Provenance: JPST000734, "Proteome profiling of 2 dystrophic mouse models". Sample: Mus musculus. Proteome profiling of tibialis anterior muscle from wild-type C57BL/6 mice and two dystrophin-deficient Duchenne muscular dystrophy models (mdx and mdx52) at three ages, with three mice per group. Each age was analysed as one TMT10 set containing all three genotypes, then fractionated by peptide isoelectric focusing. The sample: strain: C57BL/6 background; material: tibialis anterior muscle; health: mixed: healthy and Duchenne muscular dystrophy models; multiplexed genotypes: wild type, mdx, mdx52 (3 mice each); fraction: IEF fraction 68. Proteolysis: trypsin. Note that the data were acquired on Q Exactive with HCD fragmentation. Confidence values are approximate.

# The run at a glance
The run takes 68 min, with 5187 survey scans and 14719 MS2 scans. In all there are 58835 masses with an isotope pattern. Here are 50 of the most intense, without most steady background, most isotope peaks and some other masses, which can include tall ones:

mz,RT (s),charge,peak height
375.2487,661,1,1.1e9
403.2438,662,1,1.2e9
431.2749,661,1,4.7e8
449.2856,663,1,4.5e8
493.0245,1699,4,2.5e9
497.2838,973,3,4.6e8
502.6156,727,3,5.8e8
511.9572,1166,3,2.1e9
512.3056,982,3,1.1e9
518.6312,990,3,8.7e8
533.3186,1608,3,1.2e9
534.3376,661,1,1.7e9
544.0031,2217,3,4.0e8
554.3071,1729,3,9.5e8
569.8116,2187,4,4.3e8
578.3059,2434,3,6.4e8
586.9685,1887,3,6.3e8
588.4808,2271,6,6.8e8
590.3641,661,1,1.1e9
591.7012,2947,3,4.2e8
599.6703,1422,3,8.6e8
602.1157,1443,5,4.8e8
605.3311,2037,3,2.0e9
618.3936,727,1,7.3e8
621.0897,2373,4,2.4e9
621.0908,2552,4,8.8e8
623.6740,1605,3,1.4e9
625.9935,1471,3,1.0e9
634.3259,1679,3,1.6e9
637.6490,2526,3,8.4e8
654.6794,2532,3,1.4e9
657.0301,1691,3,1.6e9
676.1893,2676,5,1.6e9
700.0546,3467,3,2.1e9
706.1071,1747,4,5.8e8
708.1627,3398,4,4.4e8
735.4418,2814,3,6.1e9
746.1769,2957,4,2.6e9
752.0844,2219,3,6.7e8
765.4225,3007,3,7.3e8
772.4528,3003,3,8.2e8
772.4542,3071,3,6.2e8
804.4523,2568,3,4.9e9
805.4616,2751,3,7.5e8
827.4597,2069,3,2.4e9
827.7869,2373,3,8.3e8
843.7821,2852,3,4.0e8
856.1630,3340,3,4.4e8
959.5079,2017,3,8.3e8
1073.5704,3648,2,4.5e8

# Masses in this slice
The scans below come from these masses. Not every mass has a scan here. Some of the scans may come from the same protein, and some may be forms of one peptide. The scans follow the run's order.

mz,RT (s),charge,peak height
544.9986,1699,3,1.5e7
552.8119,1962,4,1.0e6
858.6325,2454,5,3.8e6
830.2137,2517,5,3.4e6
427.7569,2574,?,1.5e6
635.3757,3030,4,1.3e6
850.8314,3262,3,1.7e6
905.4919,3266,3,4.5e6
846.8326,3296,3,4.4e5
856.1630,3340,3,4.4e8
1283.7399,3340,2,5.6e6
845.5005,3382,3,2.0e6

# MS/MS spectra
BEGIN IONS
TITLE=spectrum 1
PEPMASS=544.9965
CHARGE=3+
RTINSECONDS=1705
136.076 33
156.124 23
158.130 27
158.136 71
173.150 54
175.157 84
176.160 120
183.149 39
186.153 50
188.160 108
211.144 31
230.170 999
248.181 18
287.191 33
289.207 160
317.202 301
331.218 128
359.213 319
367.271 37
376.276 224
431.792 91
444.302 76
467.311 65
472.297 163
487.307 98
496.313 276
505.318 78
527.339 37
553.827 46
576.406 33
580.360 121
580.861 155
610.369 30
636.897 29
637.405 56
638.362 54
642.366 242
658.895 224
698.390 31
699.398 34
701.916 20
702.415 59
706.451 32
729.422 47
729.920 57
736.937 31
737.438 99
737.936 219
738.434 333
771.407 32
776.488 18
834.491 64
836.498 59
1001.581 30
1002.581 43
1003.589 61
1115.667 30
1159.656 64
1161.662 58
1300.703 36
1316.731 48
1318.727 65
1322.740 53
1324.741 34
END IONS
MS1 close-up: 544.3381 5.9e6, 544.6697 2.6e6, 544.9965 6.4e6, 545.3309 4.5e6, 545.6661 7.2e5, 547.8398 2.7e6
Fragment annotation: 376.28: y1 +K[TMT6plex] | 505.32: y2 +E | 431.79: y3(2+) +K[TMT6plex] | 496.31: y4(2+) +E | 553.83: y5(2+) +D | 610.37: y6(2+) +L | 658.90: y7(2+) +P | 317.20: b1 +[TMT6plex]-S | 527.34: b3 +PL | 642.37: b4 +D | 771.41: b5 +E | 487.31: y2-18 | 289.21: a1 | 230.17: tag ion
First choice: [TMT6plex]-SPLDEK[TMT6plex]EK[TMT6plex]
Probability: 99%
Lower-ranked matches: none found

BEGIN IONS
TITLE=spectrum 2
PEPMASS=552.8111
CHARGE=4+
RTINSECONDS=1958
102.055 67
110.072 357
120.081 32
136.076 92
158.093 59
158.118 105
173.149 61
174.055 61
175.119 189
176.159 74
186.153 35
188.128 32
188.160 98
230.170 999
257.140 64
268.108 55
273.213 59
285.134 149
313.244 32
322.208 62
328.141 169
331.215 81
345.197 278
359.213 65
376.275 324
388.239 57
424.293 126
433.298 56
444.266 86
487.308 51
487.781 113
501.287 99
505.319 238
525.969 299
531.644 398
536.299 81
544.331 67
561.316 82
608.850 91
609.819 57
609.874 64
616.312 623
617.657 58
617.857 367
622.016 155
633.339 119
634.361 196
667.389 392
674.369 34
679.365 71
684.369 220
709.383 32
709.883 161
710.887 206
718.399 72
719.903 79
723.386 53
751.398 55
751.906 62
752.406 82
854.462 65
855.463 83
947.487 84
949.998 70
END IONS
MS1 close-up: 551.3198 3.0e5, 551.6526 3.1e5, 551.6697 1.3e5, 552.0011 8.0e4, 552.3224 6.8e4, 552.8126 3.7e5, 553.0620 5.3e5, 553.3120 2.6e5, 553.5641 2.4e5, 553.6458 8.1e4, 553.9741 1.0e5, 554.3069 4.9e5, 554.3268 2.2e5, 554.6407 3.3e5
Fragment annotation: 376.28: y1 +K[TMT6plex] | 505.32: y2 +E | 634.36: y3 +E | 609.87: y6(2+) +K[TMT6plex]NI | 531.64: y8(3+) +W[Dioxidation]R | 622.02: y11(3+) +VGD | 345.20: b1 +[TMT6plex]-D | 444.27: b2 +V | 501.29: b3 +G | 616.31: b4 +D | 674.37: b7(2+) +W[Dioxidation]RK[TMT6plex] | 487.31: y2-18 | 102.06: imm. E | 230.17: tag ion
First choice: [TMT6plex]-DVGDW[Dioxidation]RK[TMT6plex]NIEEK[TMT6plex]
Probability: 85%
Lower-ranked matches: none found

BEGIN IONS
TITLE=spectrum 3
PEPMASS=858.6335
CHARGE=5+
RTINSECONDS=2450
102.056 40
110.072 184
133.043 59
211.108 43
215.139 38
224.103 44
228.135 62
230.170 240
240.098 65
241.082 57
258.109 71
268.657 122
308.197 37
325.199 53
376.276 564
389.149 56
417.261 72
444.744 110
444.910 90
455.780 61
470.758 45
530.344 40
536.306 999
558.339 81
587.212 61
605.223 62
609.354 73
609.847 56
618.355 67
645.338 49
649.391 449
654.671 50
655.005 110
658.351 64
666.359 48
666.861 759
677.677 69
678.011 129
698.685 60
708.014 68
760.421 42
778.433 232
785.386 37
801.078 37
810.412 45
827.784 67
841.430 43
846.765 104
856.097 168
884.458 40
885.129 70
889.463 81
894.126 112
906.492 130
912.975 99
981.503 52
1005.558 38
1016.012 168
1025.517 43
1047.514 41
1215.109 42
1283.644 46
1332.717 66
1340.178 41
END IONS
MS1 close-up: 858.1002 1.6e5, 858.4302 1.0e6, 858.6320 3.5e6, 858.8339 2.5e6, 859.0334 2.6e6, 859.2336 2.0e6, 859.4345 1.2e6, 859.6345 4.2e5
Fragment annotation: 376.28: y1 +K[TMT6plex] | 536.31: y2 +C[Carbamidomethyl] | 268.66: y2(2+) | 649.39: y3 +L | 325.20: y3(2+) | 778.43: y4 +E | 906.49: y5 +Q | 1005.56: y6 +V | 609.35: b6(2+) | 1332.72: b7 +N[Deamidated] | 666.86: b7(2+) | 444.91: b7(3+) | 912.98: b11(2+) | 981.50: b12(2+) +H | 654.67: b12(3+) | 708.01: b13(3+) +C[Carbamidomethyl] | 1215.11: b16(2+) +PPL | 810.41: b16(3+) | 1283.64: b17(2+) +H | 856.10: b17(3+) | 1340.18: b18(2+) +I | 760.42: y4-18 | 889.46: y5-17 | 444.74: y5-18(2+) | 228.14: internal VQ | 240.10: internal QE-18 | 258.11: internal QE | 308.20: internal PPL | 389.15: internal PGSM[Oxidation] | 558.34: internal PPLHI | 605.22: internal PGSM[Oxidation]SE | 102.06: imm. E | 110.07: imm. H | 133.04: imm. C(cam) | 230.17: tag ion | 655.01: b12(3+)+i
First choice: [TMT6plex]-RESEK[TMT6plex]EN[Deamidated]YLSEHC[Carbamidomethyl]PPLHIPGSM[Oxidation]SEVQELC[Carbamidomethyl]K[TMT6plex] at M+1
Probability: 90%
Lower-ranked matches: none found

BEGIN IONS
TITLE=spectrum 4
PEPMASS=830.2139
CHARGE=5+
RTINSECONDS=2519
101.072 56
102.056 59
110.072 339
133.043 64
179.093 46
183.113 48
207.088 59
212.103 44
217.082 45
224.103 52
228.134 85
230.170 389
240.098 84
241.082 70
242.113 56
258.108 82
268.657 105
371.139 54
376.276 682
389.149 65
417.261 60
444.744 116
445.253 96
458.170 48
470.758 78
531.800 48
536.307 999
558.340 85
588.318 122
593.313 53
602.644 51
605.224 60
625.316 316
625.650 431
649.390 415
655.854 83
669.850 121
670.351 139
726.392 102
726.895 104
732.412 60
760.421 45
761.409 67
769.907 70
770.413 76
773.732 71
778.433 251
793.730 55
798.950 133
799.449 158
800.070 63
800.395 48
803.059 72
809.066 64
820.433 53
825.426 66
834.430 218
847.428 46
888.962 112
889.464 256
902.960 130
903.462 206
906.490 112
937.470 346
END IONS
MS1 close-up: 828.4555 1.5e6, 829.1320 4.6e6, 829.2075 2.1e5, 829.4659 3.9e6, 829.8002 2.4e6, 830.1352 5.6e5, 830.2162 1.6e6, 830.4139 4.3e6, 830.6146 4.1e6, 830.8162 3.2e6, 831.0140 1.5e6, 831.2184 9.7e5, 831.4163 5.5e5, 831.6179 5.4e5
Fragment annotation: none made
First choice: not identified

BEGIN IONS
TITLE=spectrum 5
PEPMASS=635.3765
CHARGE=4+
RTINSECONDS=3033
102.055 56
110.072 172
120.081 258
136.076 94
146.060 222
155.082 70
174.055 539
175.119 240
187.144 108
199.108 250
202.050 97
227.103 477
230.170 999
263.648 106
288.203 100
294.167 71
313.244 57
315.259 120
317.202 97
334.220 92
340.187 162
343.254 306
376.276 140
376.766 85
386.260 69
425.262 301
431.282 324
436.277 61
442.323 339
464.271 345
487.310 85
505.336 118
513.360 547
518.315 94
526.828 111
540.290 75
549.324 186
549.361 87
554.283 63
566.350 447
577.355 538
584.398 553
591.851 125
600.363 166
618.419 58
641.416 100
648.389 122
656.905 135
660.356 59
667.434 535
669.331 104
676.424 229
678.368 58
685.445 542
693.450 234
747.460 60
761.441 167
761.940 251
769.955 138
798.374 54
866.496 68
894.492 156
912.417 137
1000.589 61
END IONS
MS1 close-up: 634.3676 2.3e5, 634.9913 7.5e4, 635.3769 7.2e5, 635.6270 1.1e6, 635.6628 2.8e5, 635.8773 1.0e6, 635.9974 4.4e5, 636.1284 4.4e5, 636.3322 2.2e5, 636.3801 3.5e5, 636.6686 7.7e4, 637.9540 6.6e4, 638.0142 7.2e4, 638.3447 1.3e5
Fragment annotation: 376.28: y1 +K[TMT6plex] | 566.35: y2 +W[Trp->Kynurenin] | 526.83: y4(2+) +K[TMT6plex]E | 600.36: y5(2+) +F | 656.91: y6(2+) +L | 769.96: y8(2+) +PE | 343.25: b1 +[TMT6plex]-I | 442.32: b2 +V | 513.36: b3 +A | 584.40: b4 +A | 685.45: b5 +T | 1000.59: b8 +LSD | 549.32: y2-17 | 678.37: y3-17 | 518.32: y4-17(2+) | 591.85: y5-17(2+) | 648.39: y6-17(2+) | 761.44: y8-17(2+) | 667.43: b5-18 | 315.26: a1 | 199.11: internal PE-28 | 227.10: internal PE | 340.19: internal PEL | 487.31: internal K[TMT6plex]E | 505.34: internal FK[TMT6plex] | 618.42: internal LFK[TMT6plex] | 747.46: internal ELFK[TMT6plex] | 102.06: imm. E | 120.08: imm. F | 230.17: tag ion | 761.94: y8-17(2+)+i
First choice: [TMT6plex]-IVAATLSDPELFK[TMT6plex]EW[Trp->Kynurenin]K[TMT6plex]
Probability: 90%
Lower-ranked matches: none found

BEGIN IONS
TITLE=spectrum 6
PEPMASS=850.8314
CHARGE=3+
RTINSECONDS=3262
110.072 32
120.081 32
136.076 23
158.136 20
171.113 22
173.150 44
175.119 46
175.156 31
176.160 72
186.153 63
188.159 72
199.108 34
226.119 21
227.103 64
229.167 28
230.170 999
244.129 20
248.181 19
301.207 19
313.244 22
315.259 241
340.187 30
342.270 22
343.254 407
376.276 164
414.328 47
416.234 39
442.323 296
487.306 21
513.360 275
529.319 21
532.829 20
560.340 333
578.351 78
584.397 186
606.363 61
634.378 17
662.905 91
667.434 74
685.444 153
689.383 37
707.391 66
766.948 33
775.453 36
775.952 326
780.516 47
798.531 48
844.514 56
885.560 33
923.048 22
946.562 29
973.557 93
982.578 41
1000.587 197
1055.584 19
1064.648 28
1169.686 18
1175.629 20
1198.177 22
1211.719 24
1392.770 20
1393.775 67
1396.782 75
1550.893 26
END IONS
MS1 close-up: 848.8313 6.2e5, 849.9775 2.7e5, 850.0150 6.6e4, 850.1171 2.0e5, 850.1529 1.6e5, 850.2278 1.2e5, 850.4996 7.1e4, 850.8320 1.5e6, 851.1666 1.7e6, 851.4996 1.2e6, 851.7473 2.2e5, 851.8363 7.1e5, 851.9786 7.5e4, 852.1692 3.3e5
Relative to scan 5, this peptide measures about 12.00 Da heavier. Shared peaks include that scan's b1, b2, b3, b4, b5, b8 and y1. Moved by the same mass, divided by the ion's charge: that scan's y2 to 578.35, y4(2+) to 532.83, y5(2+) to 606.36, y6(2+) to 662.91, y8(2+) to 775.95.
Fragment annotation: 376.28: y1 +K[TMT6plex] | 578.35: y2 +W[Oxidation] | 707.39: y3 +E | 1064.65: y4 +K[TMT6plex] | 532.83: y4(2+) | 1211.72: y5 +F | 606.36: y5(2+) | 662.91: y6(2+) +L | 1550.89: y8 +PE | 775.95: y8(2+) | 343.25: b1 +[TMT6plex]-I | 442.32: b2 +V | 513.36: b3 +A | 584.40: b4 +A | 685.44: b5 +T | 798.53: b6 +L | 885.56: b7 +S | 1000.59: b8 +D | 560.34: y2-18 | 689.38: y3-18 | 766.95: y8-18(2+) | 667.43: b5-18 | 780.52: b6-18 | 982.58: b8-18 | 315.26: a1 | 414.33: a2 | 171.11: internal VA | 199.11: internal PE-28 | 226.12: internal AAT-18 | 227.10: internal PE | 244.13: internal AAT | 340.19: internal PEL | 487.31: internal K[TMT6plex]E | 634.38: internal FK[TMT6plex]E | 844.51: internal PELFK[TMT6plex] | 973.56: internal PELFK[TMT6plex]E | 120.08: imm. F | 230.17: tag ion
First choice: [TMT6plex]-IVAATLSDPELFK[TMT6plex]EW[Oxidation]K[TMT6plex]
Probability: 90%
Lower-ranked matches: none found

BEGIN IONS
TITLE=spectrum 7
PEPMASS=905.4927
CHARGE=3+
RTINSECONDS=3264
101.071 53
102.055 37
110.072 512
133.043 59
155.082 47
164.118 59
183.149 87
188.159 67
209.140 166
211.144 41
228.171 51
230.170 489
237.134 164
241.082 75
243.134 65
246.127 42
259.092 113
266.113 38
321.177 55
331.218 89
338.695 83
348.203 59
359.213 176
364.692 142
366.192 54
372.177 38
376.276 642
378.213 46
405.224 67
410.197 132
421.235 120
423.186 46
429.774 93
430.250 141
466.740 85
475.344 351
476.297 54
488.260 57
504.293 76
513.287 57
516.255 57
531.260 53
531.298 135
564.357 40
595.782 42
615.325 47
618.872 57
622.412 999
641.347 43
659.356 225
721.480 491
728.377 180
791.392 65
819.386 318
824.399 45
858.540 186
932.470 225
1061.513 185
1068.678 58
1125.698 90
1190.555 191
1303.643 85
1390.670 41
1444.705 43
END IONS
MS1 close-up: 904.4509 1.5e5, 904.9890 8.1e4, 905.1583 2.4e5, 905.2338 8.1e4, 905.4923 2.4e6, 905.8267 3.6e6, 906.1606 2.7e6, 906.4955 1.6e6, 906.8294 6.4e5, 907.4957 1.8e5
Fragment annotation: 376.28: y1 +K[TMT6plex] | 475.34: y2 +V | 622.41: y3 +F | 721.48: y4 +V | 858.54: y5 +H | 429.77: y5(2+) | 1068.68: y7 +PL | 1125.70: y8 +G | 359.21: b1 +[TMT6plex]-E | 430.25: b2 +A | 531.30: b3 +T | 659.36: b4 +Q | 819.39: b5 +C[Carbamidomethyl] | 932.47: b6 +I | 1061.51: b7 +E | 1190.56: b8 +E | 1303.64: b9 +L | 1390.67: b10 +S | 618.87: y9-17(2+) | 513.29: b3-18 | 641.35: b4-18 | 331.22: a1 | 791.39: a5 | 155.08: internal GP | 183.15: internal PL-28 | 209.14: internal HV-28 | 211.14: internal PL | 237.13: internal HV | 241.08: internal EE-18 | 243.13: internal IE | 259.09: internal EE | 348.20: internal PLH | 372.18: internal IEE | 405.22: internal GPLH | 101.07: imm. Q | 102.06: imm. E | 110.07: imm. H | 133.04: imm. C(cam) | 230.17: tag ion
First choice: [TMT6plex]-EATQC[Carbamidomethyl]IEELSAQGPLHVFVK[TMT6plex]
Probability: 99%
Lower-ranked matches: none found

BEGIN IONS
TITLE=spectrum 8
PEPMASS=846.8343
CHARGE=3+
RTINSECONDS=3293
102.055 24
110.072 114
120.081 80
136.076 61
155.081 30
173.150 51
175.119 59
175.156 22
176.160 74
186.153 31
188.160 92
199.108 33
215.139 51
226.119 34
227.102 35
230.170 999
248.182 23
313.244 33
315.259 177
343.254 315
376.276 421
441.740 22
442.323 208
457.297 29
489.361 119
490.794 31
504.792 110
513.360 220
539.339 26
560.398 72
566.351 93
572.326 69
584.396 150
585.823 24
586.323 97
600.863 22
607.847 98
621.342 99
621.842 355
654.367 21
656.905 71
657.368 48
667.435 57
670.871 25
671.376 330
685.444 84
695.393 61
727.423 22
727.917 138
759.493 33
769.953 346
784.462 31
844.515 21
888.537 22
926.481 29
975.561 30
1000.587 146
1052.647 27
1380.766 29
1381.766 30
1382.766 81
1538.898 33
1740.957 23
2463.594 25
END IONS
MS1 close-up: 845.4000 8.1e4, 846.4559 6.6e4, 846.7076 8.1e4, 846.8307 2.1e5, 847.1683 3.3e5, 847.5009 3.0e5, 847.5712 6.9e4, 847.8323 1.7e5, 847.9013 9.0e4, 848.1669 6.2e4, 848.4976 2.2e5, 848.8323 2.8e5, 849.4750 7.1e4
The same neutral mass as scan 5, in a different charge state, but 4 min later. Shared peaks include scan 5's b3, b4, b5, b8, y1, y2, y6(2+) and y8(2+).
Fragment annotation: 376.28: y1 +K[TMT6plex] | 566.35: y2 +W[Trp->Kynurenin] | 695.39: y3 +E | 1052.65: y4 +K[TMT6plex] | 656.91: y6(2+) +LF | 1538.90: y8 +PE | 769.95: y8(2+) | 1740.96: y10 +SD | 343.25: b1 +[TMT6plex]-I | 442.32: b2 +V | 513.36: b3 +A | 584.40: b4 +A | 685.44: b5 +T | 1000.59: b8 +LSD | 667.44: b5-18 | 315.26: a1 | 844.52: internal PELFK[TMT6plex] | 102.06: imm. E | 120.08: imm. F | 230.17: tag ion
First choice: [TMT6plex]-IVAATLSDPELFK[TMT6plex]EW[Trp->Kynurenin]K[TMT6plex]
Probability: 90%
Lower-ranked matches: none found

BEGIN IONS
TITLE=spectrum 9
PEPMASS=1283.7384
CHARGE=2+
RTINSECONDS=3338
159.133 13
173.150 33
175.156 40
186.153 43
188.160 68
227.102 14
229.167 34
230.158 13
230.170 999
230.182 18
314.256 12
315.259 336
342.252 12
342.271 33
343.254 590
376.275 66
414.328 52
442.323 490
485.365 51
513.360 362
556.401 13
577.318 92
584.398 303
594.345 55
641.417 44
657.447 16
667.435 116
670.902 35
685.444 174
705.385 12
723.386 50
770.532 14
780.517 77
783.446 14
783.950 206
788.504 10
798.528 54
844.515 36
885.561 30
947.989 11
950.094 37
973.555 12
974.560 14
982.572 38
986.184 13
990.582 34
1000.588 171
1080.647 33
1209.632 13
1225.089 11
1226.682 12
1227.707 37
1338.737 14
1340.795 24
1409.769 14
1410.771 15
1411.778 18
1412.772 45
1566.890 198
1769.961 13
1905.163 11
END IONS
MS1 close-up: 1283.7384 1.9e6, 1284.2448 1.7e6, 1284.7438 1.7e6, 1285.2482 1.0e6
Against scan 6, this peptide measures about 15.99 Da heavier. The peaks in common include that scan's b2, b3, b4, b5, b6, b7, b8 and y1. Shifted by that mass: scan 6's y2 to 594.35, y3 to 723.39, y4 to 1080.65, y5 to 1227.71, y8 to 1566.89.
Fragment annotation: 376.28: y1 +K[TMT6plex] | 594.35: y2 +W[Dioxidation] | 723.39: y3 +E | 1080.65: y4 +K[TMT6plex] | 1227.71: y5 +F | 1340.80: y6 +L | 1566.89: y8 +PE | 783.95: y8(2+) | 343.25: b1 +[TMT6plex]-I | 442.32: b2 +V | 513.36: b3 +A | 584.40: b4 +A | 685.44: b5 +T | 798.53: b6 +L | 885.56: b7 +S | 1000.59: b8 +D | 1226.68: b10 +PE | 577.32: y2-17 | 667.44: b5-18 | 780.52: b6-18 | 982.57: b8-18 | 315.26: a1 | 414.33: a2 | 485.37: a3 | 556.40: a4 | 657.45: a5 | 770.53: a6 | 227.10: internal PE | 844.52: internal PELFK[TMT6plex] | 973.56: internal PELFK[TMT6plex]E | 230.17: tag ion | 974.56: internal PELFK[TMT6plex]E+i
First choice: [TMT6plex]-IVAATLSDPELFK[TMT6plex]EW[Dioxidation]K[TMT6plex]
Probability: 90%
Lower-ranked matches: none found

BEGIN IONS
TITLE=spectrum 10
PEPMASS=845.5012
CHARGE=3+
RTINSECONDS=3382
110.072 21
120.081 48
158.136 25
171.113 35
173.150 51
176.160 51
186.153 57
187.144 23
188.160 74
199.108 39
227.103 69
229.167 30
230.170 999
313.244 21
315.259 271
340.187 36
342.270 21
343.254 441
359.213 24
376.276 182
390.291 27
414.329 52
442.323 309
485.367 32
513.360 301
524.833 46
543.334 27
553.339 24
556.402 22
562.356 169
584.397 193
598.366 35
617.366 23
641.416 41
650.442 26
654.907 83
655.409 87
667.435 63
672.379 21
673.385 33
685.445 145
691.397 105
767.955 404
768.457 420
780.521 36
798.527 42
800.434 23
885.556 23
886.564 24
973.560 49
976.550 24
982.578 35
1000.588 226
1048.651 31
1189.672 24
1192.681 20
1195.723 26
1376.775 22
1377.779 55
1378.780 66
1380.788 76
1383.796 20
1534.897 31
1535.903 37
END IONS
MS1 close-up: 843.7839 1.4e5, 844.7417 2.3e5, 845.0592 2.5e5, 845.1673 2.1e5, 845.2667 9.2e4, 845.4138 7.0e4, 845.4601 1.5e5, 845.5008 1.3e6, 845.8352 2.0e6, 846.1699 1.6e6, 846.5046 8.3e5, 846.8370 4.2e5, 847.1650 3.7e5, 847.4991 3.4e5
Compared with scan 5, the neutral mass is about 4.00 Da lighter. Recurring here: that scan's b1, b2, b3, b4, b5, b8 and y1. Moved by the same mass, divided by the ion's charge: that scan's y2 to 562.36, y4(2+) to 524.83, y5(2+) to 598.37, y6(2+) to 654.91, y8(2+) to 767.96.
Fragment annotation: 376.28: y1 +K[TMT6plex] | 562.36: y2 +W | 691.40: y3 +E | 1048.65: y4 +K[TMT6plex] | 524.83: y4(2+) | 1195.72: y5 +F | 598.37: y5(2+) | 654.91: y6(2+) +L | 1534.90: y8 +PE | 767.96: y8(2+) | 343.25: b1 +[TMT6plex]-I | 442.32: b2 +V | 513.36: b3 +A | 584.40: b4 +A | 685.45: b5 +T | 798.53: b6 +L | 885.56: b7 +S | 1000.59: b8 +D | 673.39: y3-18 | 667.44: b5-18 | 780.52: b6-18 | 982.58: b8-18 | 315.26: a1 | 414.33: a2 | 485.37: a3 | 556.40: a4 | 171.11: internal VA | 199.11: internal PE-28 | 227.10: internal PE | 340.19: internal PEL | 973.56: internal PELFK[TMT6plex]E | 120.08: imm. F | 230.17: tag ion | 655.41: y6(2+)+i | 768.46: y8(2+)+i | 886.56: b7+i | 1535.90: y8+i
First choice: [TMT6plex]-IVAATLSDPELFK[TMT6plex]EWK[TMT6plex]
Probability: 99%
Lower-ranked matches: none found

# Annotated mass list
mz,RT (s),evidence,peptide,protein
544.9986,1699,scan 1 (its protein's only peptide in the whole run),[TMT6plex]-SPLDEK[TMT6plex]EK[TMT6plex],Podxl (rests on one peptide)
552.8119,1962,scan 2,[TMT6plex]-DVGDW[Dioxidation]RK[TMT6plex]NIEEK[TMT6plex],Tnni2
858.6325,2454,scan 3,[TMT6plex]-RESEK[TMT6plex]EN[Deamidated]YLSEHC[Carbamidomethyl]PPLHIPGSM[Oxidation]SEVQELC[Carbamidomethyl]K[TMT6plex] at M+1,Tnni2
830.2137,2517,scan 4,not assigned,-
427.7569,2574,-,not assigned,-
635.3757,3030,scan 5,[TMT6plex]-IVAATLSDPELFK[TMT6plex]EW[Trp->Kynurenin]K[TMT6plex],Got1
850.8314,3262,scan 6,[TMT6plex]-IVAATLSDPELFK[TMT6plex]EW[Oxidation]K[TMT6plex],Got1
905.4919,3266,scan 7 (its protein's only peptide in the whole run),[TMT6plex]-EATQC[Carbamidomethyl]IEELSAQGPLHVFVK[TMT6plex],Eif4g3 (rests on one peptide)
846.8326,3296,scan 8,[TMT6plex]-IVAATLSDPELFK[TMT6plex]EW[Trp->Kynurenin]K[TMT6plex],Got1
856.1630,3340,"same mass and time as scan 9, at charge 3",[TMT6plex]-IVAATLSDPELFK[TMT6plex]EW[Dioxidation]K[TMT6plex],Got1
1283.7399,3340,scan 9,[TMT6plex]-IVAATLSDPELFK[TMT6plex]EW[Dioxidation]K[TMT6plex],Got1
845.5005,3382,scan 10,[TMT6plex]-IVAATLSDPELFK[TMT6plex]EWK[TMT6plex],Got1

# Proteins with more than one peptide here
- Scans 2 and 3: 2 peptides of Troponin I, fast skeletal muscle (Tnni2, P13412). These scans cover residues 37-66 and 157-168 of its 182 residues.